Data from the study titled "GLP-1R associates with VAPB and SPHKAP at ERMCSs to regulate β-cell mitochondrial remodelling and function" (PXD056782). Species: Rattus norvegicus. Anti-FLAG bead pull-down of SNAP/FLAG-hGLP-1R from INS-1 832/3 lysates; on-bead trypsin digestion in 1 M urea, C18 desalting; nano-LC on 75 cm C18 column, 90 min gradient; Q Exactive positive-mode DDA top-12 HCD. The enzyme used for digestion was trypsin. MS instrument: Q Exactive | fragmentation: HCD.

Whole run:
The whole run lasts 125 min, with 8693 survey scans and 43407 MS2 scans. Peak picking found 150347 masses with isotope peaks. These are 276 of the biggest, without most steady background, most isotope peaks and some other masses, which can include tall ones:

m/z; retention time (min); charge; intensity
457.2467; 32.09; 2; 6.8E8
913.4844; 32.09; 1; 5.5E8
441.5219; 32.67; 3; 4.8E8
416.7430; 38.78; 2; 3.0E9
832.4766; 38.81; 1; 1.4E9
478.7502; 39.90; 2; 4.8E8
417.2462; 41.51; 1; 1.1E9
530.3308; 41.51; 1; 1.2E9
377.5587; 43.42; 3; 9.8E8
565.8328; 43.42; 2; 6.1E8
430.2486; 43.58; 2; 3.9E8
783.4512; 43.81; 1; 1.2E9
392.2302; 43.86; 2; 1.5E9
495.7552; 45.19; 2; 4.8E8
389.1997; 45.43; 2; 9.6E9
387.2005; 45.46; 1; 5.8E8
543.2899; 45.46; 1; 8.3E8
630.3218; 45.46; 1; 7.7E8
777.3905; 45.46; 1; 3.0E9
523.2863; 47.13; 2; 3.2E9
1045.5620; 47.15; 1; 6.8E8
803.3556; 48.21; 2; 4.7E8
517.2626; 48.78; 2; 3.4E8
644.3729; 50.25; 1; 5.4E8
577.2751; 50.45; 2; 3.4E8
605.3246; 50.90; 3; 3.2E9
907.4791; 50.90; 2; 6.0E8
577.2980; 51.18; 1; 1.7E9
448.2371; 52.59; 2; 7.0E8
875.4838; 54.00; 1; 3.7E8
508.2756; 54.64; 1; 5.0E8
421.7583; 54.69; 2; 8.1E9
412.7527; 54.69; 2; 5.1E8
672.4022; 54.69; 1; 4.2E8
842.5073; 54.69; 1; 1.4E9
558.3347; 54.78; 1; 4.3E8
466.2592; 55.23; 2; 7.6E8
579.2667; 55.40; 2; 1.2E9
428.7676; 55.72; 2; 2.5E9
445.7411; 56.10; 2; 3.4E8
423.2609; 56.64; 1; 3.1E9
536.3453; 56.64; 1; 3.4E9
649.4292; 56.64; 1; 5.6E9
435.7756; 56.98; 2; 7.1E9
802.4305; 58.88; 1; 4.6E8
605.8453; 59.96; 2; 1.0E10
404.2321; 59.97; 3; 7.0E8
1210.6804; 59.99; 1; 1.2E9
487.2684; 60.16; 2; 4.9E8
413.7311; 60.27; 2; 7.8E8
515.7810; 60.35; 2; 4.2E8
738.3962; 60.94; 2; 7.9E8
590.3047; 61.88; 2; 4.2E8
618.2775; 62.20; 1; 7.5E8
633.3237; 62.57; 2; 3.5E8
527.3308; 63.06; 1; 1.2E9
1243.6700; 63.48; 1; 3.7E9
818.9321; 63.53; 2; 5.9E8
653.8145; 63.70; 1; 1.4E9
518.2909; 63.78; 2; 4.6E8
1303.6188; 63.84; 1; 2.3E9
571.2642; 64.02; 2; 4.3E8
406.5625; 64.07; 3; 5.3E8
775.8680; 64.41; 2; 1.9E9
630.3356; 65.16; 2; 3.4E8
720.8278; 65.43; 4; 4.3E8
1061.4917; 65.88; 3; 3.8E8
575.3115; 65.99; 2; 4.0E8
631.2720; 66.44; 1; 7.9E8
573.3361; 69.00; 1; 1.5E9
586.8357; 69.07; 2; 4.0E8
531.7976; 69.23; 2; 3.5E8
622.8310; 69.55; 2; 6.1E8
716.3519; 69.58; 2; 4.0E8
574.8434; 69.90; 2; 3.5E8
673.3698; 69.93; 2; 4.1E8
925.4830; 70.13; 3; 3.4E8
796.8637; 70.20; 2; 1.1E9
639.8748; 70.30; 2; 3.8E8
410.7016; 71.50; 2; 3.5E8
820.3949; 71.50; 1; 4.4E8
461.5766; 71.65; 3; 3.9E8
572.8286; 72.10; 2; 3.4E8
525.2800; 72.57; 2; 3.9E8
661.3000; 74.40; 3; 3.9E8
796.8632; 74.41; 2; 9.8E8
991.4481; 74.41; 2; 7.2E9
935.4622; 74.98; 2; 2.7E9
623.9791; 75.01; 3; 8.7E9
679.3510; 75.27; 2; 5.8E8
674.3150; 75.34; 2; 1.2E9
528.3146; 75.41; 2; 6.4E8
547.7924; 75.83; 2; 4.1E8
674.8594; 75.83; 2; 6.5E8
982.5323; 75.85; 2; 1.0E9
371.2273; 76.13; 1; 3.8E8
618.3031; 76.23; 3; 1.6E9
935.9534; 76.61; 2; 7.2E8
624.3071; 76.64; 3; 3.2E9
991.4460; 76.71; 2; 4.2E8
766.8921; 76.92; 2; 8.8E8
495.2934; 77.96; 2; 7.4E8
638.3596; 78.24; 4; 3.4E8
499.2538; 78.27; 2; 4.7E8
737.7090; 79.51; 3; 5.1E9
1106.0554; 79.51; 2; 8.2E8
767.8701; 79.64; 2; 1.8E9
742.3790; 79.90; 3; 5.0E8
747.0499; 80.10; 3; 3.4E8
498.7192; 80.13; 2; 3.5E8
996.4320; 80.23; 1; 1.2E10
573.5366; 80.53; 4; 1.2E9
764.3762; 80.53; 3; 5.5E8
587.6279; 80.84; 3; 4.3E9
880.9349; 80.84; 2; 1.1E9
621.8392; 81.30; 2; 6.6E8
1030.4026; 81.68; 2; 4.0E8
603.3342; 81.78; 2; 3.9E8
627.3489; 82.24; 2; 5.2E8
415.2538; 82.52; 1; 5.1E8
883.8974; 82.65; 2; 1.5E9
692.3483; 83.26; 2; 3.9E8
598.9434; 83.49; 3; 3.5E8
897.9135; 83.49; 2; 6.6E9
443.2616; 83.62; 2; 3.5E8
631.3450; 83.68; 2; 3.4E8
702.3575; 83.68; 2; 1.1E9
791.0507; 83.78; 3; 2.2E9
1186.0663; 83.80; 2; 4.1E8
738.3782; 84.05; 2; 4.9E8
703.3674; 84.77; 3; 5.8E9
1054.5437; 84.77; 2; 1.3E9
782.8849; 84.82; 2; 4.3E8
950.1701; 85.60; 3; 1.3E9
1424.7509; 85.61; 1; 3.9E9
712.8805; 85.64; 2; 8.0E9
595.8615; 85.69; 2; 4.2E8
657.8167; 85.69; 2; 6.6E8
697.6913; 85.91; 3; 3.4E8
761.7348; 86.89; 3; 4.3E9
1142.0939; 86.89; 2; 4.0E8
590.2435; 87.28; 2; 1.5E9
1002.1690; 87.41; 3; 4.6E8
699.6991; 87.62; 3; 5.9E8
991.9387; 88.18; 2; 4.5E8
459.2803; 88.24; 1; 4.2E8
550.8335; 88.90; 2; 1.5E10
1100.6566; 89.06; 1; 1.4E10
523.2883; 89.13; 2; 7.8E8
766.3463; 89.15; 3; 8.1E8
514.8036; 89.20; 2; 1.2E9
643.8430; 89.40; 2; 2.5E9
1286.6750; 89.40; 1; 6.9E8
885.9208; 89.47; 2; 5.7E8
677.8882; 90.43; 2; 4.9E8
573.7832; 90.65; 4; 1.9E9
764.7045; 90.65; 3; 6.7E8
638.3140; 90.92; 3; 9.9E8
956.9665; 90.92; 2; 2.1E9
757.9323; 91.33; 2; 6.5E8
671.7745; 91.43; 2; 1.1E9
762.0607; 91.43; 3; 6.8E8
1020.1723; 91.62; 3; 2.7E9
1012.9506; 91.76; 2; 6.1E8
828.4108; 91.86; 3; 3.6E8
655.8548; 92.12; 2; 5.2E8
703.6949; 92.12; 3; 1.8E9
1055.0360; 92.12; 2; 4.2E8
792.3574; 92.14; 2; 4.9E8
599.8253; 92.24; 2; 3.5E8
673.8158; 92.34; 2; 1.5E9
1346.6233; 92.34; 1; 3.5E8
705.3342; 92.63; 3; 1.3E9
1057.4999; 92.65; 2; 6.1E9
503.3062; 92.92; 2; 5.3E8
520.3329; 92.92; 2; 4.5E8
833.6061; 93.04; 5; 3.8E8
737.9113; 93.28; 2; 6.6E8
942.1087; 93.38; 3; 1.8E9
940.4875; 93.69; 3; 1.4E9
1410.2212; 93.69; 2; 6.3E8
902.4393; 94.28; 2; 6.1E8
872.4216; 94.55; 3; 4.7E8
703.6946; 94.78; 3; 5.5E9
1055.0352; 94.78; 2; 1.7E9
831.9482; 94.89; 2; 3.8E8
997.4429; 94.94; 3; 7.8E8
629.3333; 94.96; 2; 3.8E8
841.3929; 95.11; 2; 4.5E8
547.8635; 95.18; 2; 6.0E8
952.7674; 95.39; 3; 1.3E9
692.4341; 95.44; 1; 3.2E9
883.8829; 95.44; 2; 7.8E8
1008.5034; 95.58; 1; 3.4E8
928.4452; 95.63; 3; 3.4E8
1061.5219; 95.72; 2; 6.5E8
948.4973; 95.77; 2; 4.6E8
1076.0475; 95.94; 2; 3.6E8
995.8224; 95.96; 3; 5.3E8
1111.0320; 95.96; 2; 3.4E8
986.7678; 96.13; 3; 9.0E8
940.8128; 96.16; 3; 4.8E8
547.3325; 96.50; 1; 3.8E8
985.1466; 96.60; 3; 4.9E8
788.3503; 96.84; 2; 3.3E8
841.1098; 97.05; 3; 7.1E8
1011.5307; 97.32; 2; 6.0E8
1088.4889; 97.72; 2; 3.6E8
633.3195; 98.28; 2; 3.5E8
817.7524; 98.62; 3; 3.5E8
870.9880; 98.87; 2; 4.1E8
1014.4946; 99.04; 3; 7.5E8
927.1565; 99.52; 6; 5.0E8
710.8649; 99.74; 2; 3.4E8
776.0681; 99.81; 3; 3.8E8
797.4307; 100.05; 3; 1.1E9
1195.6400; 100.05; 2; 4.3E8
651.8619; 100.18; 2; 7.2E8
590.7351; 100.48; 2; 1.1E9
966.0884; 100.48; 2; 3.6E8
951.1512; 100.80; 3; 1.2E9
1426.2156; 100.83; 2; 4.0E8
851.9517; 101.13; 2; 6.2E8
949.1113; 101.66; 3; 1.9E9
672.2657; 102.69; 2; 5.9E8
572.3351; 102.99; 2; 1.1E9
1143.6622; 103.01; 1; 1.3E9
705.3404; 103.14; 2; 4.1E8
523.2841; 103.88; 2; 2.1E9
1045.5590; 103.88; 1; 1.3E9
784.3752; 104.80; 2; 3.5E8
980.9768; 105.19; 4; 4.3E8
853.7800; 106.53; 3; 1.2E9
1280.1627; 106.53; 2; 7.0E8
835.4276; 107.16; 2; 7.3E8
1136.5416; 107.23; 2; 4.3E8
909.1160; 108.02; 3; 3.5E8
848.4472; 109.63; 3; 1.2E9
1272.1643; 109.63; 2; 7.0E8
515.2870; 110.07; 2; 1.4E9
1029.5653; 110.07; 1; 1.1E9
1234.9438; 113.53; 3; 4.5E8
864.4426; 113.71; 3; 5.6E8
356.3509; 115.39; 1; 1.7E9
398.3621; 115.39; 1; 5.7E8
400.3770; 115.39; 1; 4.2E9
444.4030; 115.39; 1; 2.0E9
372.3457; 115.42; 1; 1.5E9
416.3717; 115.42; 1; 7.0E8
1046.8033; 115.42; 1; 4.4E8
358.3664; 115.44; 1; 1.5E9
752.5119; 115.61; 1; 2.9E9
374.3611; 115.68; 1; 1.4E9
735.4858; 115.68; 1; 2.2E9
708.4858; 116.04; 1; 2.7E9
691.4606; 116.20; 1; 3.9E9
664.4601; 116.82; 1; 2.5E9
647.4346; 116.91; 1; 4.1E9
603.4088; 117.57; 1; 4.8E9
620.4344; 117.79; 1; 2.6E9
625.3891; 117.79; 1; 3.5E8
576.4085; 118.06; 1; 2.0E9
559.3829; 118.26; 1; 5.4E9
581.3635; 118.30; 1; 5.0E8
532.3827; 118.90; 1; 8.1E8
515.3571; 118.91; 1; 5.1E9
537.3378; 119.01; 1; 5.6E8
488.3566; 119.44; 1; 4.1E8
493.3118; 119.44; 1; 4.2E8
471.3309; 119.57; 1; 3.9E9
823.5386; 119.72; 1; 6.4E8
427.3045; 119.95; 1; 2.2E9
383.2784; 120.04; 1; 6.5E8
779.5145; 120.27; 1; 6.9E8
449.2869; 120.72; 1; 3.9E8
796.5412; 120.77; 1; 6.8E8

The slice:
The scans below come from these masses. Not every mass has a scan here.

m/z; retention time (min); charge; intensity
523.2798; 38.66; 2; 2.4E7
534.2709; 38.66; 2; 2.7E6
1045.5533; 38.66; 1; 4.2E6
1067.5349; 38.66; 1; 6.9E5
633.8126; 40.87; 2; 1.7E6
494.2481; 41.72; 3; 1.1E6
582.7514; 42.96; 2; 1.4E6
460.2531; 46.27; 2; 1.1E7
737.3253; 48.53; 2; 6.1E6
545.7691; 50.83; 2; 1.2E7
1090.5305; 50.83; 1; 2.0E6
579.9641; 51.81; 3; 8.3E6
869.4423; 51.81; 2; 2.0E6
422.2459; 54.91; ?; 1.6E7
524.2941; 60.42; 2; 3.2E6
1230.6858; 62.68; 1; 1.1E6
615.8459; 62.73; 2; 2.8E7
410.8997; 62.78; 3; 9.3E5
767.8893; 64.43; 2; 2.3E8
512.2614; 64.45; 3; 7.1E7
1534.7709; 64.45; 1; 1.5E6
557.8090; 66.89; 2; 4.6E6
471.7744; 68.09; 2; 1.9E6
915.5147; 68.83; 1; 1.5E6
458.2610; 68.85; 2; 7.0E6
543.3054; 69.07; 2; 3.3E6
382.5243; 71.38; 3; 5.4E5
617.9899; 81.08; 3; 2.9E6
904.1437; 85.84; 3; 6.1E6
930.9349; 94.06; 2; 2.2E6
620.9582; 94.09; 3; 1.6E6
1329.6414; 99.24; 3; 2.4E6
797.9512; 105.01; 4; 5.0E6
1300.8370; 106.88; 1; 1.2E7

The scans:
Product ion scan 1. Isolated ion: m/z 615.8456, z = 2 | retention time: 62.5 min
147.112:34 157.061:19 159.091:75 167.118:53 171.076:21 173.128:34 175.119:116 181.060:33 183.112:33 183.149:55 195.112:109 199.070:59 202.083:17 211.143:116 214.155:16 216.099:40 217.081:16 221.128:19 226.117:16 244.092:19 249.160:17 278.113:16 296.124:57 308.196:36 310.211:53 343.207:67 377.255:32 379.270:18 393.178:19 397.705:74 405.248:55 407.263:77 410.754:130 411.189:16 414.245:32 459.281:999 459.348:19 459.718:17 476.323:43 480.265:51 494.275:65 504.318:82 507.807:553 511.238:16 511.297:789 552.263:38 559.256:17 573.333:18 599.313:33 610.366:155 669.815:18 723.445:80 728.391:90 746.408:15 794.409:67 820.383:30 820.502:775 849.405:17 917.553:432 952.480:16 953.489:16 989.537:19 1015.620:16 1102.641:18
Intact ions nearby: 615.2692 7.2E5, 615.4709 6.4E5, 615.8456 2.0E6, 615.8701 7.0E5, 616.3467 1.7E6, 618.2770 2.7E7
Fragment ions:
m/z 175.119: y(1) +R
m/z 414.245: y(4) +PAA
m/z 511.297: y(5) +P
m/z 610.366: y(6) +V
m/z 723.445: y(7) +L
m/z 820.502: y(8) +P
m/z 410.754: y(8)++
m/z 917.553: y(9) +P
m/z 459.281: y(9)++
m/z 507.807: y(10)++ +P
m/z 217.081: b(2) +ES
m/z 411.189: b(4) +PP
m/z 494.275: y(5)-NH3
m/z 199.070: b(2)-H2O
m/z 296.124: b(3)-H2O
m/z 393.178: b(4)-H2O
m/z 167.118: int(PP-CO)
m/z 183.149: int(PL-CO)
m/z 195.112: int(PP)
m/z 211.143: int(PL)
m/z 308.196: int(PPL)
m/z 310.211: int(PLV)
m/z 405.248: int(PPPL)
m/z 407.263: int(PPLV)
m/z 504.318: int(PPPLV)
Top candidate: ESPPPLVPPAAR (98%)

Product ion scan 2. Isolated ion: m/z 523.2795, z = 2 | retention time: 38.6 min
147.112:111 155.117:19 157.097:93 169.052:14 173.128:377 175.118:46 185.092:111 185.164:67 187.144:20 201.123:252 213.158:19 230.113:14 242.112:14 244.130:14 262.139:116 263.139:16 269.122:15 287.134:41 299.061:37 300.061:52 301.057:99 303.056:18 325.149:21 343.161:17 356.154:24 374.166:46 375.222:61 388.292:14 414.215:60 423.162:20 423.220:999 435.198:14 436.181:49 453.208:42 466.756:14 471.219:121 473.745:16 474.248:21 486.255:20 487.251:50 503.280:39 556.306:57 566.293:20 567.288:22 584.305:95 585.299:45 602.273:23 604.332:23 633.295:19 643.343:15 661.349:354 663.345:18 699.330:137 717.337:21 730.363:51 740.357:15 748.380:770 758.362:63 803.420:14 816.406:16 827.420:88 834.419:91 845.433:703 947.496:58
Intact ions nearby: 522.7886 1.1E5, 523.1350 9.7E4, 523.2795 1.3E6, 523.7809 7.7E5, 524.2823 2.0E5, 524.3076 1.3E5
Fragment ions:
m/z 147.112: y(1) +K
m/z 262.139: y(2) +D
m/z 375.222: y(3) +I
m/z 503.280: y(4) +Q
m/z 604.332: y(5) +T
m/z 661.349: y(6) +G
m/z 748.380: y(7) +S
m/z 845.433: y(8) +P
m/z 423.220: y(8)++
m/z 473.745: y(9)++ +T
m/z 201.123: b(2) +VT
m/z 244.130: y(2)-H2O
m/z 486.255: y(4)-NH3
m/z 643.343: y(6)-H2O
m/z 827.420: y(8)-H2O
m/z 414.215: y(8)-H2O++
m/z 173.128: a(2)
m/z 157.097: int(PS-CO)
m/z 185.092: int(PS)
m/z 230.113: int(TQ)
m/z 242.112: int(PSG)
m/z 269.122: int(GTQ-H2O)
m/z 287.134: int(GTQ)
m/z 343.161: int(TPSG)
m/z 374.166: int(SGTQ)
m/z 471.219: int(PSGTQ)
m/z 584.305: int(PSGTQI)
Top candidate: VTPSGTQIDK (99%)

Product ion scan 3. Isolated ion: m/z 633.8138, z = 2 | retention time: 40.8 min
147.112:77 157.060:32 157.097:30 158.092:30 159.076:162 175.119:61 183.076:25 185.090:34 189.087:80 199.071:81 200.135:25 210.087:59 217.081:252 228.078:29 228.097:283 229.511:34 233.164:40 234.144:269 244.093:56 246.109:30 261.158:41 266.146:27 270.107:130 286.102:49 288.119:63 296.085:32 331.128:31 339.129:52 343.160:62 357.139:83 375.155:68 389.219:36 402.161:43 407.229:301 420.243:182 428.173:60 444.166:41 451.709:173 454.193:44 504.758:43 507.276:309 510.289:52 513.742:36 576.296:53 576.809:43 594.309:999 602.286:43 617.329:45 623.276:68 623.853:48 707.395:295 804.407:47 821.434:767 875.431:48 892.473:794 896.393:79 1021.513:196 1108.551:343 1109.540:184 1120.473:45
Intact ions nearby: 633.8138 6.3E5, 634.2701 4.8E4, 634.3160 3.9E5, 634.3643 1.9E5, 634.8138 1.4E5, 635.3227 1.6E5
Fragment ions:
m/z 147.112: y(1) +K
m/z 234.144: y(2) +S
m/z 420.243: y(4) +SV
m/z 507.276: y(5) +S
m/z 594.309: y(6) +S
m/z 707.395: y(7) +I
m/z 821.434: y(8) +N
m/z 892.473: y(9) +A
m/z 1021.513: y(10) +E
m/z 1108.551: y(11) +S
m/z 159.076: b(2) +AS
m/z 246.109: b(3) +S
m/z 375.155: b(4) +E
m/z 576.296: y(6)-H2O
m/z 804.407: y(8)-NH3
m/z 228.097: b(3)-H2O
m/z 357.139: b(4)-H2O
m/z 428.173: b(5)-H2O
m/z 189.087: int(SE-CO)
m/z 199.071: int(SE-H2O)
m/z 217.081: int(SE)
m/z 270.107: int(SEA-H2O)
m/z 288.119: int(SEA)
m/z 402.161: int(SEAN)
Top candidate: ASSEANISSSVSK (99%)

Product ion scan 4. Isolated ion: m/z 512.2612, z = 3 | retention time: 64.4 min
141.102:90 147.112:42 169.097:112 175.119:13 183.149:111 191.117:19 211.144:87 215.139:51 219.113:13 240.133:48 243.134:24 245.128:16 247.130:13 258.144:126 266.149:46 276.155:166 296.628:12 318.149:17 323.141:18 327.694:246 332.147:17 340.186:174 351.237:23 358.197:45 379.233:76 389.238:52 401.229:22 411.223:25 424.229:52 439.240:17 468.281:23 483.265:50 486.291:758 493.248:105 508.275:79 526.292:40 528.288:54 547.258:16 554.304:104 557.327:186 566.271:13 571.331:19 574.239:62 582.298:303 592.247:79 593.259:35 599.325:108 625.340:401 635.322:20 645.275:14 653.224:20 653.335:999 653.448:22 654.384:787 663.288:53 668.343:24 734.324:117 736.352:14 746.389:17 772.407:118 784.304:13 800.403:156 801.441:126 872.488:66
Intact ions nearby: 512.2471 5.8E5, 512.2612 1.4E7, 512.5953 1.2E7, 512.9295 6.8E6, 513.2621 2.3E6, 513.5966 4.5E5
Fragment ions:
m/z 147.112: y(1) +K
m/z 276.155: y(2) +E
m/z 389.238: y(3) +I
m/z 486.291: y(4) +P
m/z 557.327: y(5) +A
m/z 654.384: y(6) +P
m/z 327.694: y(6)++
m/z 801.441: y(7) +F
m/z 401.229: y(7)++
m/z 872.488: y(8) +A
m/z 592.247: b(5)
m/z 296.628: b(5)++
m/z 663.288: b(6) +A
m/z 332.147: b(6)++
m/z 734.324: b(7) +A
m/z 258.144: y(2)-H2O
m/z 468.281: y(4)-H2O
m/z 574.239: b(5)-H2O
m/z 645.275: b(6)-H2O
m/z 323.141: b(6)-H2O++
m/z 141.102: int(PA-CO)
m/z 169.097: int(PA)
m/z 183.149: int(PI-CO)
m/z 191.117: int(AF-CO)
m/z 211.144: int(PI)
m/z 215.139: int(IE-CO)
m/z 219.113: int(AF)
m/z 243.134: int(IE)
m/z 245.128: int(FP)
m/z 266.149: int(PAP)
m/z 340.186: int(PIE)
m/z 379.233: int(PAPI)
m/z 411.223: int(APIE)
m/z 508.275: int(PAPIE)
Top candidate: C[Dioxidation]RVNSAAFPAPIEK (85%) or none of these (15%)

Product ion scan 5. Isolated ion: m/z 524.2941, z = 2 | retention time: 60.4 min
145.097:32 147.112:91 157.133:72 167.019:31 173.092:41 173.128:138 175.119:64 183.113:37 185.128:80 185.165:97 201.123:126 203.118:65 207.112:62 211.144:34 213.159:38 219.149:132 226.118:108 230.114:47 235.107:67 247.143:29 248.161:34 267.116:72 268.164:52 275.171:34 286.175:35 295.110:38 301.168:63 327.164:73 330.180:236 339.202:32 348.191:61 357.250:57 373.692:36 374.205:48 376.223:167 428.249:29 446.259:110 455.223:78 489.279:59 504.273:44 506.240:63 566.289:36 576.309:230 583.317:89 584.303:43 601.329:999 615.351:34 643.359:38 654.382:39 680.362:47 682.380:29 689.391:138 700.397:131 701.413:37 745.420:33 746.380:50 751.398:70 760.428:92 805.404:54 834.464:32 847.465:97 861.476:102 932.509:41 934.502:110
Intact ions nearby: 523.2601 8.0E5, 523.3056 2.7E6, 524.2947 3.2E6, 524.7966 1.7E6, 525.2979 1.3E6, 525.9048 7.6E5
Fragment ions:
m/z 147.112: y(1) +K
m/z 275.171: y(2) +Q
m/z 504.273: y(4) +QT
m/z 601.329: y(5) +P
m/z 301.168: y(5)++
m/z 700.397: y(6) +V
m/z 847.465: y(7) +F
m/z 934.502: y(8) +S
m/z 201.123: b(2) +LS
m/z 348.191: b(3) +F
m/z 583.317: y(5)-H2O
m/z 584.303: y(5)-NH3
m/z 682.380: y(6)-H2O
m/z 183.113: b(2)-H2O
m/z 330.180: b(3)-H2O
m/z 173.128: a(2)
m/z 207.112: int(SF-CO)
m/z 219.149: int(FV-CO)
m/z 226.118: int(PQ)
m/z 230.114: int(QT)
m/z 235.107: int(SF)
m/z 247.143: int(FV)
m/z 327.164: int(PQT)
m/z 455.223: int(PQTQ)
Top candidate: LSFVPQTQK (99%)

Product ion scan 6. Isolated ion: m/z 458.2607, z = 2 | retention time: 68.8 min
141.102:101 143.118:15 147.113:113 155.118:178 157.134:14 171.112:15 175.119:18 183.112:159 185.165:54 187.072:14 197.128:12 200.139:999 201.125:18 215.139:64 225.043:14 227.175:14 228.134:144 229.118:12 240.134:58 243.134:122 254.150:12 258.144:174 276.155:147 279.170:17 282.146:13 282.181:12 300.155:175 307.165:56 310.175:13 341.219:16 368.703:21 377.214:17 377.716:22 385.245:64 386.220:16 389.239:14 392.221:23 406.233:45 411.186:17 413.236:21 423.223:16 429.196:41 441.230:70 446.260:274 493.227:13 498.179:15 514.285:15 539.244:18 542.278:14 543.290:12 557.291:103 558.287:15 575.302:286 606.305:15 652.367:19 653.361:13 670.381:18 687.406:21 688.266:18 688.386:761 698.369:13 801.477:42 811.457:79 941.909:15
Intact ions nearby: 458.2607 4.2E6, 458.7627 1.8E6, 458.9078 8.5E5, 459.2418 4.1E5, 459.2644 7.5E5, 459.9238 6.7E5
Fragment ions:
m/z 147.113: y(1) +K
m/z 276.155: y(2) +E
m/z 389.239: y(3) +L
m/z 446.260: y(4) +G
m/z 575.302: y(5) +E
m/z 688.386: y(6) +L
m/z 801.477: y(7) +I
m/z 228.134: b(2) +NI
m/z 341.219: b(3) +L
m/z 258.144: y(2)-H2O
m/z 557.291: y(5)-H2O
m/z 670.381: y(6)-H2O
m/z 200.139: a(2)
m/z 143.118: int(GL-CO)
m/z 171.112: int(GL)
m/z 187.072: int(EG)
m/z 215.139: int(LE-CO)
m/z 227.175: int(IL)
m/z 243.134: int(LE)
m/z 282.146: int(LEG-H2O)
m/z 300.155: int(LEG)
m/z 413.236: int(ILEG)
m/z 429.196: int(EGLE)
Top candidate: NILEGLEK (99%)

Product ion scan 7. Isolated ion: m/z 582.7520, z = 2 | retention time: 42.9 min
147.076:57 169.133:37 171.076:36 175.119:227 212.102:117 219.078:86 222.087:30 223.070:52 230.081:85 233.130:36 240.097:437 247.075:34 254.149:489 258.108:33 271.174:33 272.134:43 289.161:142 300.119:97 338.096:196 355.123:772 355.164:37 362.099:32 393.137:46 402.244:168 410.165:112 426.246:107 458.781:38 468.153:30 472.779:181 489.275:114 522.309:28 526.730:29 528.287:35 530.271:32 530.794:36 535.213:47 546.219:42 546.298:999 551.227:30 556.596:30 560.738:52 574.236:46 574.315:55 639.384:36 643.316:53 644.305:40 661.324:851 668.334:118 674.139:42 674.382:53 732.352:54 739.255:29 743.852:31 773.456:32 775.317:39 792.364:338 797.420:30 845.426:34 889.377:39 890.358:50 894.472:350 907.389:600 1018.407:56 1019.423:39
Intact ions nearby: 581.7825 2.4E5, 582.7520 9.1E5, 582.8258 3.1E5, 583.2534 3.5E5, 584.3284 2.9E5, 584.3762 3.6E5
Fragment ions:
m/z 175.119: y(1) +R
m/z 289.161: y(2) +N
m/z 402.244: y(3) +L
m/z 489.275: y(4) +S
m/z 546.298: y(5) +G
m/z 661.324: y(6) +D
m/z 792.364: y(7) +M
m/z 907.389: y(8) +D
m/z 258.108: b(2) +EQ
m/z 272.134: y(2)-NH3
m/z 528.287: y(5)-H2O
m/z 643.316: y(6)-H2O
m/z 889.377: y(8)-H2O
m/z 890.358: y(8)-NH3
m/z 240.097: b(2)-H2O
m/z 355.123: b(3)-H2O
m/z 574.236: p-NH3++
m/z 219.078: int(DM-CO)
m/z 247.075: int(DM)
m/z 362.099: int(DMD)
Top candidate: EQDMDGSLNR (99%)

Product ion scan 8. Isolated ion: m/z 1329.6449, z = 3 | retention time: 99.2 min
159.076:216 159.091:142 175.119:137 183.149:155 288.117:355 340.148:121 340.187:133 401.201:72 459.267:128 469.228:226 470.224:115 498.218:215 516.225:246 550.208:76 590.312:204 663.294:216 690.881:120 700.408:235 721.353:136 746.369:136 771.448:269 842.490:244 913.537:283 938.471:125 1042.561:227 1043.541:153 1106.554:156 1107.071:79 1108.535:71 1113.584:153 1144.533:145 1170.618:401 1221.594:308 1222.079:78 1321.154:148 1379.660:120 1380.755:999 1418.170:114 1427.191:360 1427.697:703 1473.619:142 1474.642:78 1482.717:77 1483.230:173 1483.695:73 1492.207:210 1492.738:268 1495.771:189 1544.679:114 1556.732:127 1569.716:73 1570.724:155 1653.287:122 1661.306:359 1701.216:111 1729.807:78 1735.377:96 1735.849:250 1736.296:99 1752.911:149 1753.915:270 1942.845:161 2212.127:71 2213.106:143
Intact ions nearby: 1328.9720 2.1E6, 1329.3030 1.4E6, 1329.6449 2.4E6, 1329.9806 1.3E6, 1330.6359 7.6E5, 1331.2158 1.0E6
Fragment ions:
m/z 175.119: y(1) +R
m/z 459.267: y(4) +GQV
m/z 700.408: y(7) +GAL
m/z 771.448: y(8) +A
m/z 842.490: y(9) +A
m/z 913.537: y(10) +A
m/z 1042.561: y(11) +E
m/z 1113.584: y(12) +A
m/z 1170.618: y(13) +G
m/z 1380.755: y(15) +PL
m/z 690.881: y(15)++
m/z 1495.771: y(16) +D
m/z 1752.911: y(18) +EK
m/z 2212.127: y(23)
m/z 1106.554: y(23)++
m/z 1321.154: y(28)++
m/z 1427.191: y(30)++ +PD
m/z 1661.306: y(34)++
m/z 159.076: b(2) +SA
m/z 288.117: b(3) +E
m/z 401.201: b(4) +L
m/z 516.225: b(5) +D
m/z 663.294: b(6) +F
m/z 1418.170: y(30)-H2O++
m/z 1482.717: y(31)-H2O++
m/z 1483.230: y(31)-NH3++
m/z 498.218: b(5)-H2O
m/z 340.187: int(PLE)
m/z 469.228: int(PLEE)
m/z 470.224: int(EKDP)
m/z 1427.697: y(30)++ 13C
m/z 1753.915: y(18) 13C
Top candidate: SAELDFPLEEPDSLGGDSGSLDEKDPLGAEAAAGALGQVR selected as M+3 (99%)

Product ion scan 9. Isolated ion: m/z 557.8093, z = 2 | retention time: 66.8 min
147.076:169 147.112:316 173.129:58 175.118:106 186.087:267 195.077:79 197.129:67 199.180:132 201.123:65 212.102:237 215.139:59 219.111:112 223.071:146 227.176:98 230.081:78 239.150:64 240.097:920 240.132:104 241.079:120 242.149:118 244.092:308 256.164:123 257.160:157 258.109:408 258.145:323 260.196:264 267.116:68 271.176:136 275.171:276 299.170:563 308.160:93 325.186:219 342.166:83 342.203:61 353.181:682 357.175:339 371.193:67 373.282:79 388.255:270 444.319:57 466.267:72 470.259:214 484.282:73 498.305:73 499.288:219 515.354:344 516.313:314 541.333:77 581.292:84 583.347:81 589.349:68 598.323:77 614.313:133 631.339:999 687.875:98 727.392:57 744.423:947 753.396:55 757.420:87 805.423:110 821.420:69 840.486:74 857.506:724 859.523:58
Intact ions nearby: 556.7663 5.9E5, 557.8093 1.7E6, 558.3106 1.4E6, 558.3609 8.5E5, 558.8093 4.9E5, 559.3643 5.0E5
Fragment ions:
m/z 147.112: y(1) +K
m/z 275.171: y(2) +Q
m/z 388.255: y(3) +L
m/z 516.313: y(4) +Q
m/z 631.339: y(5) +D
m/z 744.423: y(6) +L
m/z 857.506: y(7) +L
m/z 258.109: b(2) +EQ
m/z 371.193: b(3) +L
m/z 257.160: y(2)-H2O
m/z 258.145: y(2)-NH3
m/z 498.305: y(4)-H2O
m/z 499.288: y(4)-NH3
m/z 614.313: y(5)-NH3
m/z 727.392: y(6)-NH3
m/z 840.486: y(7)-NH3
m/z 240.097: b(2)-H2O
m/z 241.079: b(2)-NH3
m/z 353.181: b(3)-H2O
m/z 466.267: b(4)-H2O
m/z 581.292: b(5)-H2O
m/z 199.180: int(LL-CO)
m/z 227.176: int(LL)
m/z 242.149: int(QL)
m/z 244.092: int(DQ)
m/z 342.203: int(LLD)
m/z 357.175: int(LDQ)
m/z 470.259: int(QLLD)
Top candidate: EQLLDQLQK (99%)

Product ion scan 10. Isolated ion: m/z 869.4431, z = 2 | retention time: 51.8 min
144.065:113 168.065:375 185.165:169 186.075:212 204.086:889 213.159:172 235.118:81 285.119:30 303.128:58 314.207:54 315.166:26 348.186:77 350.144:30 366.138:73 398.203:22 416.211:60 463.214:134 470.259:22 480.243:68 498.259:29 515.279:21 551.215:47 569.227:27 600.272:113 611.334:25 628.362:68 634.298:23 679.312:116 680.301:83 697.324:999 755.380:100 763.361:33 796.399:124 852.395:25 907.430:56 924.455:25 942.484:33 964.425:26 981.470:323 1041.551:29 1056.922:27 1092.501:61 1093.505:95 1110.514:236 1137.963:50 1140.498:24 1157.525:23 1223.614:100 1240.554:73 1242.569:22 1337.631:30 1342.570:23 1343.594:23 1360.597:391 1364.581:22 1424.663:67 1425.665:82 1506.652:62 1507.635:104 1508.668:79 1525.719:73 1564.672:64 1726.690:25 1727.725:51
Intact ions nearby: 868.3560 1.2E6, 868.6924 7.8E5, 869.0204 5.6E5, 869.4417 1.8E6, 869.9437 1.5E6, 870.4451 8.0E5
Fragment ions:
m/z 348.186: y(3) +SNK
m/z 463.214: y(4) +D
m/z 600.272: y(5) +H
m/z 697.324: y(6) +P
m/z 796.399: y(7) +V
m/z 924.455: y(8) +Q
m/z 981.470: y(9) +G
m/z 1110.514: y(10) +E
m/z 1223.614: y(11) +L
m/z 1337.631: y(12) +N
m/z 1424.663: y(13) +S
m/z 1525.719: y(14) +T
m/z 763.361: y(14)++
m/z 213.159: b(2) +VL
m/z 314.207: b(3) +T
m/z 515.279: b(5) +SN
m/z 628.362: b(6) +L
m/z 942.484: b(9) +EGQ
m/z 1041.551: b(10) +V
m/z 679.312: y(6)-H2O
m/z 680.301: y(6)-NH3
m/z 907.430: y(8)-NH3
m/z 1092.501: y(10)-H2O
m/z 498.259: b(5)-NH3
m/z 611.334: b(6)-NH3
m/z 185.165: a(2)
m/z 235.118: int(PH)
m/z 285.119: int(TSN-H2O)
m/z 303.128: int(TSN)
m/z 315.166: int(SNL)
m/z 350.144: int(PHD)
m/z 416.211: int(LTSN)
m/z 551.215: int(PHDSN)
m/z 1425.665: y(13) 13C
Top candidate: VLTSNLEGQVPHDSNK (99%)

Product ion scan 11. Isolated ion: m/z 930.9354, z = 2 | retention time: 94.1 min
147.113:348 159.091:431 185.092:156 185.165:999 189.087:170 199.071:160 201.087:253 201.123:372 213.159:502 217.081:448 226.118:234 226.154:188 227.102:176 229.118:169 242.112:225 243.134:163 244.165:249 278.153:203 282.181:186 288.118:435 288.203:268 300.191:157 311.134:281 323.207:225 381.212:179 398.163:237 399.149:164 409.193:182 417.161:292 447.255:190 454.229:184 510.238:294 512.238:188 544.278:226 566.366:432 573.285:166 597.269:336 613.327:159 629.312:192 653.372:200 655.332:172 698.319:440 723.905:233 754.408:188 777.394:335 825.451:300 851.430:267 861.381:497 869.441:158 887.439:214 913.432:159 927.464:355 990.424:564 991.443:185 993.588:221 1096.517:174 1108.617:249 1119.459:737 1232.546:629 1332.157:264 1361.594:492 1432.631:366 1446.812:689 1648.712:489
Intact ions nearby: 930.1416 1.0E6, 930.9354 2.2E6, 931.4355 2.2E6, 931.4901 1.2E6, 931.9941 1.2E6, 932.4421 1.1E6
Fragment ions:
m/z 147.113: y(1) +K
m/z 278.153: y(2) +M
m/z 409.193: y(3) +M
m/z 510.238: y(4) +T
m/z 597.269: y(5) +S
m/z 698.319: y(6) +T
m/z 861.381: y(7) +Y
m/z 990.424: y(8) +E
m/z 1119.459: y(9) +E
m/z 1232.546: y(10) +L
m/z 1361.594: y(11) +E
m/z 1432.631: y(12) +A
m/z 1648.712: y(14) +SE
m/z 213.159: b(2) +VI
m/z 300.191: b(3) +S
m/z 629.312: b(6) +EAE
m/z 282.181: b(3)-H2O
m/z 185.165: a(2)
m/z 189.087: int(TS)
m/z 199.071: int(SE-H2O)
m/z 201.087: int(EA)
m/z 201.123: int(IS)
m/z 217.081: int(SE)
m/z 243.134: int(EL)
m/z 288.118: int(SEA)
m/z 417.161: int(SEAE)
Top candidate: VISEAELEEYTSTMMK (99%)

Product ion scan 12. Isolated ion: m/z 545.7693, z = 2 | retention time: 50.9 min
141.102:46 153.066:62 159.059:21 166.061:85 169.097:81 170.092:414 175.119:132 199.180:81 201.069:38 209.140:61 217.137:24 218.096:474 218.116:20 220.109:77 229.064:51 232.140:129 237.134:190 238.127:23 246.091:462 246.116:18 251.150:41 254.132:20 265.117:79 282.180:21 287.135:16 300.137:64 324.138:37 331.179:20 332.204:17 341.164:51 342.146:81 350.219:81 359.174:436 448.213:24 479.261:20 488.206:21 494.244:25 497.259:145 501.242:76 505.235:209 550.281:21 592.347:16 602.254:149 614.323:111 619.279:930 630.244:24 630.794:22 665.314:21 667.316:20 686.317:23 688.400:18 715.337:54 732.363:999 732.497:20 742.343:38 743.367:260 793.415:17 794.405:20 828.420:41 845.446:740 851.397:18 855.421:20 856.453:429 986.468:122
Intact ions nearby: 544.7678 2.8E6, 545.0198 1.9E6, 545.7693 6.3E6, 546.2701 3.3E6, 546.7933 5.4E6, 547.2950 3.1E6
Fragment ions:
m/z 175.119: y(1) +R
m/z 448.213: y(4) +GSE
m/z 505.235: y(5) +G
m/z 619.279: y(6) +N
m/z 732.363: y(7) +I
m/z 845.446: y(8) +L
m/z 246.091: b(2) +NM
m/z 359.174: b(3) +L
m/z 287.135: y(2)-NH3
m/z 488.206: y(5)-NH3
m/z 602.254: y(6)-NH3
m/z 715.337: y(7)-NH3
m/z 828.420: y(8)-NH3
m/z 229.064: b(2)-NH3
m/z 341.164: b(3)-H2O
m/z 342.146: b(3)-NH3
m/z 218.096: a(2)
m/z 331.179: a(3)
Top candidate: NMLINGGSER (99%)

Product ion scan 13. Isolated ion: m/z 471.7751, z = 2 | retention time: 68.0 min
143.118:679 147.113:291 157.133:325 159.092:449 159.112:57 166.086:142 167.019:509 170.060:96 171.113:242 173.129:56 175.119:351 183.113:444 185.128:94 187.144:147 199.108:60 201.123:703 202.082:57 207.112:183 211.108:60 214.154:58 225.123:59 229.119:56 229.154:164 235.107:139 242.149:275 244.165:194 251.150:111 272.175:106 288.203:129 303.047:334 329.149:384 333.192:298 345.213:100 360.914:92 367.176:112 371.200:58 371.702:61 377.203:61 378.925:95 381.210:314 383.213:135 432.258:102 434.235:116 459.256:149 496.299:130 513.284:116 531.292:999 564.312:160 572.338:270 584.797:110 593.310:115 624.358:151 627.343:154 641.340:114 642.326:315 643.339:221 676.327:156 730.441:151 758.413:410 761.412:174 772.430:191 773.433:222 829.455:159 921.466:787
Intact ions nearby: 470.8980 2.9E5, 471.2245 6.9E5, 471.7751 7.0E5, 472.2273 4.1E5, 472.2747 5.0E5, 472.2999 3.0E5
Fragment ions:
m/z 147.113: y(1) +K
m/z 333.192: y(2) +W
m/z 434.235: y(3) +T
m/z 531.292: y(4) +P
m/z 772.430: y(6) +LQ
m/z 171.113: b(2) +GI
m/z 513.284: y(4)-H2O
m/z 641.340: y(5)-H2O
m/z 642.326: y(5)-NH3
m/z 143.118: a(2)
m/z 159.092: W immonium
Top candidate: GILQPTWK (98%)

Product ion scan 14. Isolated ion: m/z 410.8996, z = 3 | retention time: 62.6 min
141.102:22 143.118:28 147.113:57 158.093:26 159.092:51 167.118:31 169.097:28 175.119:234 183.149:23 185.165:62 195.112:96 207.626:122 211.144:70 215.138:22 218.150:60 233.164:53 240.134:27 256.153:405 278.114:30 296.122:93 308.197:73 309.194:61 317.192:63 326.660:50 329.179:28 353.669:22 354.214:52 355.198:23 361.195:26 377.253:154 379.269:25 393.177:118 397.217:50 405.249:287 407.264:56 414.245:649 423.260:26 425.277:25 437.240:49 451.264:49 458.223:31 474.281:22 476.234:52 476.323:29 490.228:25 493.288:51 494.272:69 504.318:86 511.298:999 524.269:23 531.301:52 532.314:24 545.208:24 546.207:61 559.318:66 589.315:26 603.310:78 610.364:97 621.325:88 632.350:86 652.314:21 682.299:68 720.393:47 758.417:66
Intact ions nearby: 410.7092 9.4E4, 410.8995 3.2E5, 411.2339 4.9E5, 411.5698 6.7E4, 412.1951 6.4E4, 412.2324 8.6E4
Same neutral mass as scan 1, at another charge and at about the same time. Recurring here: scan 1's y(1), y(4), y(5) and y(6).
Fragment ions:
m/z 175.119: y(1) +R
m/z 317.192: y(3) +AA
m/z 414.245: y(4) +P
m/z 207.626: y(4)++
m/z 511.298: y(5) +P
m/z 256.153: y(5)++
m/z 610.364: y(6) +V
m/z 621.325: b(6)
m/z 720.393: b(7) +V
m/z 158.093: y(1)-NH3
m/z 397.217: y(4)-NH3
m/z 494.272: y(5)-NH3
m/z 296.122: b(3)-H2O
m/z 393.177: b(4)-H2O
m/z 490.228: b(5)-H2O
m/z 603.310: b(6)-H2O
m/z 141.102: int(PA-CO)
m/z 167.118: int(PP-CO)
m/z 169.097: int(PA)
m/z 183.149: int(PL-CO)
m/z 195.112: int(PP)
m/z 211.144: int(PL)
m/z 240.134: int(PAA)
m/z 308.197: int(PPL)
m/z 405.249: int(PPPL)
m/z 407.264: int(PPLV)
m/z 504.318: int(PPPLV)
Top candidate: ESPPPLVPPAAR (90%)

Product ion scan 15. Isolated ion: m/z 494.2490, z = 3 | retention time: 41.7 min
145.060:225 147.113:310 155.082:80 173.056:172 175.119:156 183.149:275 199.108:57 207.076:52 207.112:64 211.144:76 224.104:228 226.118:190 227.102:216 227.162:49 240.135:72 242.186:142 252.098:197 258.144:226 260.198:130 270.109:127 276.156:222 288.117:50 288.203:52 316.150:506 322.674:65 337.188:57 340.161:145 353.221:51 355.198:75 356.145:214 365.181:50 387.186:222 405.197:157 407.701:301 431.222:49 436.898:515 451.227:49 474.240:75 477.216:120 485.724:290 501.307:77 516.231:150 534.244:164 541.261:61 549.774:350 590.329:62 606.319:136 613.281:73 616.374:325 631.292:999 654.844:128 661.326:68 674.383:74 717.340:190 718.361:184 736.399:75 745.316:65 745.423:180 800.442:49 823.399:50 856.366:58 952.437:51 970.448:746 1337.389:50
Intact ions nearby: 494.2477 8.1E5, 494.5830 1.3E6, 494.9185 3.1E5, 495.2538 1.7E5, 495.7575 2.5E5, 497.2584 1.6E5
Fragment ions:
m/z 147.113: y(1) +K
m/z 276.156: y(2) +E
m/z 405.197: y(3) +E
m/z 534.244: y(4) +E
m/z 631.292: y(5) +P
m/z 316.150: y(5)++
m/z 970.448: y(8) +PQN
m/z 485.724: y(8)++
m/z 549.774: y(9)++ +K
m/z 606.319: y(10)++ +L
m/z 654.844: y(11)++ +P
m/z 436.898: y(11)+++
m/z 173.056: b(2) +DG
m/z 270.109: b(3) +P
m/z 736.399: b(7)
m/z 258.144: y(2)-H2O
m/z 387.186: y(3)-H2O
m/z 516.231: y(4)-H2O
m/z 613.281: y(5)-H2O
m/z 856.366: y(7)-NH3
m/z 952.437: y(8)-H2O
m/z 477.216: y(8)-NH3++
m/z 541.261: y(9)-NH3++
m/z 252.098: b(3)-H2O
m/z 365.181: b(4)-H2O
m/z 590.329: b(6)-H2O
m/z 145.060: a(2)
m/z 155.082: int(GP)
m/z 183.149: int(PL-CO)
m/z 199.108: int(PE-CO)
m/z 211.144: int(PL)
m/z 226.118: int(PQ)
m/z 227.102: int(PE)
m/z 242.186: int(LK)
m/z 340.161: int(PQN)
m/z 356.145: int(PEE)
Top candidate: DGPLKPQNPEEEK (99%)

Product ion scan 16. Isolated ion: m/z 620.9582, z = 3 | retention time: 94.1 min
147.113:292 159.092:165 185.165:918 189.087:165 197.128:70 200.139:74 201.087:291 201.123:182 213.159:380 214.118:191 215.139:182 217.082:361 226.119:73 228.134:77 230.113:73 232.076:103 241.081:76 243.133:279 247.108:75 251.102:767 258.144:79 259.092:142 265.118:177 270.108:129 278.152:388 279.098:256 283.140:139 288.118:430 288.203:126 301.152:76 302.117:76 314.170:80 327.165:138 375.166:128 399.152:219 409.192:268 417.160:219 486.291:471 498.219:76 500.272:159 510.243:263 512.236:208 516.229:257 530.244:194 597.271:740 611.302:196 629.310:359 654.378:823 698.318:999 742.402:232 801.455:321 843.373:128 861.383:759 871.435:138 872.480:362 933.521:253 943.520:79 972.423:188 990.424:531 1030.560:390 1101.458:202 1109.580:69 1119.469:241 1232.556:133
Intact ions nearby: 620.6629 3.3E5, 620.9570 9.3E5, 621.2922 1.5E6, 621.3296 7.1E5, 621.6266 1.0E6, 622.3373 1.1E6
Same neutral mass as scan 11, at another charge and at about the same time. The peaks in common include that scan's y(3), y(4), y(5), y(6), y(7), y(8), y(9) and y(10).
Fragment ions:
m/z 147.113: y(1) +K
m/z 278.152: y(2) +M
m/z 409.192: y(3) +M
m/z 510.243: y(4) +T
m/z 597.271: y(5) +S
m/z 698.318: y(6) +T
m/z 861.383: y(7) +Y
m/z 990.424: y(8) +E
m/z 1119.469: y(9) +E
m/z 1232.556: y(10) +L
m/z 213.159: b(2) +VI
m/z 500.272: b(5) +SEA
m/z 629.310: b(6) +E
m/z 742.402: b(7) +L
m/z 871.435: b(8) +E
m/z 247.108: y(4)-NH3++
m/z 843.373: y(7)-H2O
m/z 972.423: y(8)-H2O
m/z 1101.458: y(9)-H2O
m/z 611.302: b(6)-H2O
m/z 185.165: a(2)
m/z 189.087: int(TS)
m/z 201.087: int(EA)
m/z 201.123: int(IS)
m/z 215.139: int(EL-CO)
m/z 217.082: int(SE)
m/z 241.081: int(EE-H2O)
m/z 243.133: int(EL)
m/z 259.092: int(EE)
m/z 265.118: int(YT)
m/z 270.108: int(SEA-H2O)
m/z 288.118: int(SEA)
m/z 314.170: int(AEL)
m/z 417.160: int(SEAE)
Top candidate: VISEAELEEYTSTMMK (99%)

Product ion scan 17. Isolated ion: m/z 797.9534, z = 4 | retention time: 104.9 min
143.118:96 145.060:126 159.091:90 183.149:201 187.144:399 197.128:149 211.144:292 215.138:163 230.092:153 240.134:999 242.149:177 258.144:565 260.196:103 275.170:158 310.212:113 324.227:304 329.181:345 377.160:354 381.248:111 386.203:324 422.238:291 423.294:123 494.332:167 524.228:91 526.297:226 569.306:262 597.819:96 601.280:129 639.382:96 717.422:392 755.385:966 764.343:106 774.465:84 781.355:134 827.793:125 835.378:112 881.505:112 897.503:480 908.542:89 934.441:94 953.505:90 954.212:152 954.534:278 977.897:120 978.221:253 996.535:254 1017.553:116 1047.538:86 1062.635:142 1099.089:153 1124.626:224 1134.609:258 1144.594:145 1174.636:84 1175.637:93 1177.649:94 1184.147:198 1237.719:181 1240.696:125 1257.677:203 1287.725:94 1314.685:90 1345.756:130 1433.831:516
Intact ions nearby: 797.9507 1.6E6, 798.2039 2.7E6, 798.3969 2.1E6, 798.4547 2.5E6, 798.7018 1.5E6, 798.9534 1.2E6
Fragment ions:
m/z 260.196: y(2) +LK
m/z 526.297: y(4) +HE
m/z 639.382: y(5) +I
m/z 881.505: y(7) +EL
m/z 996.535: y(8) +D
m/z 1124.626: y(9) +K
m/z 1237.719: y(10) +L
m/z 1433.831: y(12) +PV
m/z 717.422: y(12)++
m/z 953.505: y(16)++
m/z 1017.553: y(17)++ +K
m/z 1099.089: y(18)++ +Y
m/z 1134.609: y(19)++ +A
m/z 1184.147: y(20)++ +V
m/z 1240.696: y(21)++ +L
m/z 1345.756: y(23)++ +PL
m/z 897.503: y(23)+++
m/z 954.212: y(25)+++ +GL
m/z 145.060: b(1) +[Carbamyl]-T
m/z 258.144: b(2) +L
m/z 329.181: b(3) +A
m/z 386.203: b(4) +G
m/z 1175.637: y(20)-NH3++
m/z 240.134: b(2)-H2O
m/z 183.149: int(LP-CO)
m/z 197.128: int(PV)
m/z 211.144: int(LP)
m/z 242.149: int(LAG)
m/z 310.212: int(IPV)
m/z 324.227: int(LPL)
m/z 381.248: int(GLPL)
m/z 423.294: int(PLLV)
m/z 494.332: int(PLLVA)
Top candidate: [Carbamyl]-TLAGLPLLVAYKDDEIPVLKDELIHELK (85%) or none of these (15%)

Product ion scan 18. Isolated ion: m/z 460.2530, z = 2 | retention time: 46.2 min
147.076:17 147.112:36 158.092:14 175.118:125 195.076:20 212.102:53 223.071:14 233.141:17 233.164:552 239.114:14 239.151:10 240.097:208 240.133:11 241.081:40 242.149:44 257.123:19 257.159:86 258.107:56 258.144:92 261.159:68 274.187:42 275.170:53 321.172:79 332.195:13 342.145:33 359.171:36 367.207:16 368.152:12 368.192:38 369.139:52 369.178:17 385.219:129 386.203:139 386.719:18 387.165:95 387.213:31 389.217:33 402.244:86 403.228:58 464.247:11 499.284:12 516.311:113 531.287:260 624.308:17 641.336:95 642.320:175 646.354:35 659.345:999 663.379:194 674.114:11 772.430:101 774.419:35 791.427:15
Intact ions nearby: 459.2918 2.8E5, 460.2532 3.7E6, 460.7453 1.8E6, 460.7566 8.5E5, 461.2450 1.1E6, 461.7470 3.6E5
Fragment ions:
m/z 175.118: y(1) +R
m/z 274.187: y(2) +V
m/z 402.244: y(3) +Q
m/z 531.287: y(4) +E
m/z 659.345: y(5) +Q
m/z 772.430: y(6) +I
m/z 386.719: y(6)++
m/z 261.159: b(2) +FI
m/z 389.217: b(3) +Q
m/z 158.092: y(1)-NH3
m/z 257.159: y(2)-NH3
m/z 385.219: y(3)-NH3
m/z 641.336: y(5)-H2O
m/z 642.320: y(5)-NH3
m/z 321.172: y(5)-H2O++
m/z 233.164: a(2)
m/z 240.097: int(QE-H2O)
m/z 242.149: int(IQ)
m/z 258.107: int(QE)
Top candidate: FIQEQVR (99%)

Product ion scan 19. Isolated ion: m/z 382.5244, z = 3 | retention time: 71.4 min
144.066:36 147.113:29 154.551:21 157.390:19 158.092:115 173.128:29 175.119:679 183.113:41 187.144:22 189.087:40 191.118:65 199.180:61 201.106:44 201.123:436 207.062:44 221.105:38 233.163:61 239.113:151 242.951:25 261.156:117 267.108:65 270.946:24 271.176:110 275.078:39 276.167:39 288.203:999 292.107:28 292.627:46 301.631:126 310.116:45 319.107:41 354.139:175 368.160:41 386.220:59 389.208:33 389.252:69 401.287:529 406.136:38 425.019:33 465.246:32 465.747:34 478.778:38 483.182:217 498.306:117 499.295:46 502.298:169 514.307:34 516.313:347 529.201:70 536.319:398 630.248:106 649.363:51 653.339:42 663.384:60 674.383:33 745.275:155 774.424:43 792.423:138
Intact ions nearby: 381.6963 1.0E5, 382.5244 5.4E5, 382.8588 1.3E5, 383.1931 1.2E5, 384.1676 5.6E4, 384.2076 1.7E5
Fragment ions:
m/z 175.119: y(1) +R
m/z 288.203: y(2) +L
m/z 401.287: y(3) +L
m/z 516.313: y(4) +D
m/z 663.384: y(5) +F
m/z 792.423: y(6) +E
m/z 465.246: y(7)++ +H
m/z 354.139: b(3) +DTH
m/z 483.182: b(4) +E
m/z 630.248: b(5) +F
m/z 745.275: b(6) +D
m/z 158.092: y(1)-NH3
m/z 271.176: y(2)-NH3
m/z 498.306: y(4)-H2O
m/z 189.087: a(2)
m/z 221.105: int(TH-H2O)
m/z 239.113: int(TH)
m/z 267.108: int(HE)
m/z 529.201: int(HEFD)
m/z 465.747: y(7)++ 13C
Top candidate: DTHEFDLLR (99%)

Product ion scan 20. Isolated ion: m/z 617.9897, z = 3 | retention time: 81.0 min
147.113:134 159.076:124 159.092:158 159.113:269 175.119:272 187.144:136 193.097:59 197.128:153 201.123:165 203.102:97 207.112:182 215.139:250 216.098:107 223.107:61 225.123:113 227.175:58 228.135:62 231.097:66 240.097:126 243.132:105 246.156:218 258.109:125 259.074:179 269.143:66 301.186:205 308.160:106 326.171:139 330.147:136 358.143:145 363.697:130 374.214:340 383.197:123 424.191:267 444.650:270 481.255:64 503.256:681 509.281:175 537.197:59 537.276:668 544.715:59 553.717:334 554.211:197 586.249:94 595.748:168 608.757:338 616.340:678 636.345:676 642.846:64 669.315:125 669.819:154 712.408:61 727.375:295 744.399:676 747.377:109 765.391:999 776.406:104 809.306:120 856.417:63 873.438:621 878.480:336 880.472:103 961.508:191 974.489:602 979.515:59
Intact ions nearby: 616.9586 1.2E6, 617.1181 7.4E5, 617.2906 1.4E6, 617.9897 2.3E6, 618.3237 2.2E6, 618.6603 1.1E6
Fragment ions:
m/z 175.119: y(1) +R
m/z 246.156: y(2) +A
m/z 374.214: y(3) +Q
m/z 503.256: y(4) +E
m/z 616.340: y(5) +L
m/z 744.399: y(6) +Q
m/z 873.438: y(7) +E
m/z 974.489: y(8) +T
m/z 424.191: b(4)
m/z 537.276: b(5) +L
m/z 269.143: b(5)++
m/z 636.345: b(6) +V
m/z 765.391: b(7) +E
m/z 383.197: b(7)++
m/z 979.515: b(9) +LT
m/z 727.375: y(6)-NH3
m/z 363.697: y(6)-H2O++
m/z 856.417: y(7)-NH3
m/z 747.377: b(7)-H2O
m/z 961.508: b(9)-H2O
m/z 481.255: b(9)-H2O++
m/z 509.281: a(5)
m/z 187.144: int(LT-CO)
m/z 197.128: int(LT-H2O)
m/z 203.102: int(TE-CO)
m/z 215.139: int(LT)
m/z 216.098: int(SQ)
m/z 225.123: int(EL-H2O)
m/z 231.097: int(TE)
m/z 240.097: int(EQ-H2O)
m/z 243.132: int(EL)
m/z 258.109: int(EQ)
Top candidate: HSQALVELTEQLEQAR (99%)

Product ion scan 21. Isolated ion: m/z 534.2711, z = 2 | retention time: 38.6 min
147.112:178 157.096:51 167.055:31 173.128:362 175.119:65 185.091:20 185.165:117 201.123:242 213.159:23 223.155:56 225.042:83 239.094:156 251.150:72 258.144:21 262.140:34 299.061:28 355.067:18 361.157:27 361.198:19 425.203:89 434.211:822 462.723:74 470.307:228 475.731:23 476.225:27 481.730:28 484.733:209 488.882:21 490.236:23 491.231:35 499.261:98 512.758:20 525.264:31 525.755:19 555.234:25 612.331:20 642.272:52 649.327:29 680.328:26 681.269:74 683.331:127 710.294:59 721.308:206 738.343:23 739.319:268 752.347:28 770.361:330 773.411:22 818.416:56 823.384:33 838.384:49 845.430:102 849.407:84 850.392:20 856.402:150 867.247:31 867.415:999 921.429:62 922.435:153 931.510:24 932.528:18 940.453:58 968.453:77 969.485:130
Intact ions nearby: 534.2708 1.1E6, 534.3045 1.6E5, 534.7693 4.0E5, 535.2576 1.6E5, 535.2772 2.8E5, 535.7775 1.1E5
Compared with scan 2, this peptide measures about 21.98 Da heavier. Recurring here: that scan's b(2) and y(1). Shifted by that mass, divided by the ion's charge: scan 2's y(4) to 525.264, y(6) to 683.331, y(7) to 770.361, y(8) to 867.415, y(8)++ to 434.211.
Fragment ions:
m/z 147.112: y(1) +K
m/z 525.264: y(4) +QID[Cation:Na]
m/z 683.331: y(6) +GT
m/z 770.361: y(7) +S
m/z 867.415: y(8) +P
m/z 434.211: y(8)++
m/z 968.453: y(9) +T
m/z 484.733: y(9)++
m/z 201.123: b(2) +VT
m/z 921.429: b(9)
m/z 752.347: y(7)-H2O
m/z 849.407: y(8)-H2O
m/z 850.392: y(8)-NH3
m/z 425.203: y(8)-H2O++
m/z 475.731: y(9)-H2O++
m/z 476.225: y(9)-NH3++
m/z 173.128: a(2)
m/z 525.755: p-NH3++
m/z 157.096: int(PS-CO)
m/z 185.091: int(PS)
Top candidate: VTPSGTQIDK plus a sodium ion in place of a proton (+21.982 Da), site not determined (90%)

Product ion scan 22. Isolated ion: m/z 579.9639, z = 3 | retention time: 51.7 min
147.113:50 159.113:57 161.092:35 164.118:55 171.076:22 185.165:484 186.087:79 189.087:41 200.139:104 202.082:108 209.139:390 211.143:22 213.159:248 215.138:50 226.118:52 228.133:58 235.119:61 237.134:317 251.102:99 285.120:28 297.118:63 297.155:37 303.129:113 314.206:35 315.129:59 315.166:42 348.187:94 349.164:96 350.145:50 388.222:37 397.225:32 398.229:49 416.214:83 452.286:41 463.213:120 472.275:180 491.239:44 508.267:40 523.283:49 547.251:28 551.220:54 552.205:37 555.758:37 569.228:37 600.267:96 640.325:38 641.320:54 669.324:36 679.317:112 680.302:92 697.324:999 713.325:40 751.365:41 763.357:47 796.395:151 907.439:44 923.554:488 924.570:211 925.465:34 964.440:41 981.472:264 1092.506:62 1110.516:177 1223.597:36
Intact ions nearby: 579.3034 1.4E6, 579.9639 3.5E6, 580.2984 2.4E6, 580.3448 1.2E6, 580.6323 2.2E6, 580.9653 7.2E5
The same neutral mass as scan 10, at another charge and at about the same time. Shared peaks include that scan's y(4), y(5), y(6), y(7), y(9), y(10), y(11) and y(14)++.
Fragment ions:
m/z 147.113: y(1) +K
m/z 348.187: y(3) +SN
m/z 463.213: y(4) +D
m/z 600.267: y(5) +H
m/z 697.324: y(6) +P
m/z 349.164: y(6)++
m/z 796.395: y(7) +V
m/z 981.472: y(9) +GQ
m/z 491.239: y(9)++
m/z 1110.516: y(10) +E
m/z 555.758: y(10)++
m/z 1223.597: y(11) +L
m/z 669.324: y(12)++ +N
m/z 763.357: y(14)++ +TS
m/z 213.159: b(2) +VL
m/z 314.206: b(3) +T
m/z 679.317: y(6)-H2O
m/z 680.302: y(6)-NH3
m/z 964.440: y(9)-NH3
m/z 1092.506: y(10)-H2O
m/z 547.251: y(10)-NH3++
m/z 925.465: b(9)-NH3
m/z 185.165: a(2)
m/z 161.092: int(TS-CO)
m/z 171.076: int(TS-H2O)
m/z 186.087: int(GQ)
m/z 189.087: int(TS)
m/z 200.139: int(NL-CO)
m/z 202.082: int(SN)
m/z 215.138: int(LT)
m/z 228.133: int(NL)
m/z 235.119: int(PH)
m/z 285.120: int(TSN-H2O)
m/z 297.118: int(EGQ-H2O)
m/z 297.155: int(SNL-H2O)
m/z 303.129: int(TSN)
m/z 315.129: int(EGQ)
m/z 315.166: int(SNL)
m/z 350.145: int(PHD)
m/z 416.214: int(LTSN)
m/z 551.220: int(PHDSN)
Top candidate: VLTSNLEGQVPHDSNK (99%)

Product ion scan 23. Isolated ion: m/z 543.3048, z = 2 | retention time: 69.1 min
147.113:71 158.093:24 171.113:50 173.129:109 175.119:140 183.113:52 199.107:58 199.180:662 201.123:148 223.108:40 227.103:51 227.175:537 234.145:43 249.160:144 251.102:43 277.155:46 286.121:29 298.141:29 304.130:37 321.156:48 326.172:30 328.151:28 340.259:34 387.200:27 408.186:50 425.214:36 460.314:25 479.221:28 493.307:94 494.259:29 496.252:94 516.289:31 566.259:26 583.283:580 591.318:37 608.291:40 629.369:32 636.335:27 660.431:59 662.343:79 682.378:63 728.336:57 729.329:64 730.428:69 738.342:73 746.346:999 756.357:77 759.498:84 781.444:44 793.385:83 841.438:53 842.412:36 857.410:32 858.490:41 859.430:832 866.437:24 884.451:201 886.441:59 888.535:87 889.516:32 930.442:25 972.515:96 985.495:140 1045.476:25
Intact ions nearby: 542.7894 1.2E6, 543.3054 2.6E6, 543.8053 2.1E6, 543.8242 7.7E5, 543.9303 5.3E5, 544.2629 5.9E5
Fragment ions:
m/z 175.119: y(1) +R
m/z 425.214: y(3) +SY
m/z 496.252: y(4) +A
m/z 583.283: y(5) +S
m/z 746.346: y(6) +Y
m/z 859.430: y(7) +I
m/z 972.515: y(8) +L
m/z 227.175: b(2) +LL
m/z 340.259: b(3) +I
m/z 158.093: y(1)-NH3
m/z 321.156: y(2)-NH3
m/z 408.186: y(3)-NH3
m/z 479.221: y(4)-NH3
m/z 566.259: y(5)-NH3
m/z 728.336: y(6)-H2O
m/z 842.412: y(7)-NH3
m/z 199.180: a(2)
m/z 223.108: int(YS-CO)
m/z 249.160: int(IY-CO)
m/z 251.102: int(YS)
m/z 277.155: int(IY)
Top candidate: LLIYSASYR (99%)

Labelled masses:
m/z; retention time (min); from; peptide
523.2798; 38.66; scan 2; VTPSGTQIDK
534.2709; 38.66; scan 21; VTPSGTQIDK, carrying a sodium ion in place of a proton (+21.982 Da) at an undetermined site
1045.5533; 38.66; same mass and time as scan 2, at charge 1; VTPSGTQIDK
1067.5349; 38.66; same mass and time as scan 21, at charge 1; VTPSGTQIDK, carrying a sodium ion in place of a proton (+21.982 Da) at an undetermined site
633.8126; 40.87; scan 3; ASSEANISSSVSK
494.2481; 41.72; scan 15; DGPLKPQNPEEEK
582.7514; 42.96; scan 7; EQDMDGSLNR
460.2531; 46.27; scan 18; FIQEQVR
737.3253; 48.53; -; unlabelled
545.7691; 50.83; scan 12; NMLINGGSER
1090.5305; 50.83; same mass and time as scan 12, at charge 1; NMLINGGSER
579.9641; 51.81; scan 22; VLTSNLEGQVPHDSNK
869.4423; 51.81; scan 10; VLTSNLEGQVPHDSNK
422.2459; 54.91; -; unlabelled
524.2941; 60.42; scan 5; LSFVPQTQK
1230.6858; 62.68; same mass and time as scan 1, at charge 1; ESPPPLVPPAAR
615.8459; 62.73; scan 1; ESPPPLVPPAAR
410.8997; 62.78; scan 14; ESPPPLVPPAAR
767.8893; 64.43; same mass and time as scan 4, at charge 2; C[Dioxidation]RVNSAAFPAPIEK
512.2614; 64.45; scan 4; C[Dioxidation]RVNSAAFPAPIEK
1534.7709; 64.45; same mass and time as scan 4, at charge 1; C[Dioxidation]RVNSAAFPAPIEK
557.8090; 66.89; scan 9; EQLLDQLQK
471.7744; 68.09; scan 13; GILQPTWK
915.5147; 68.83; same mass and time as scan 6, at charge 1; NILEGLEK
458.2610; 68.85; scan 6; NILEGLEK
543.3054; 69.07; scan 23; LLIYSASYR
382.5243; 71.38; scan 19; DTHEFDLLR
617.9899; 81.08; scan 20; HSQALVELTEQLEQAR
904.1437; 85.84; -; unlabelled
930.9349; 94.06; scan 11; VISEAELEEYTSTMMK
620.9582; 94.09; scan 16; VISEAELEEYTSTMMK
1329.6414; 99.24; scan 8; SAELDFPLEEPDSLGGDSGSLDEKDPLGAEAAAGALGQVR selected as M+3
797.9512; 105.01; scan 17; [Carbamyl]-TLAGLPLLVAYKDDEIPVLKDELIHELK
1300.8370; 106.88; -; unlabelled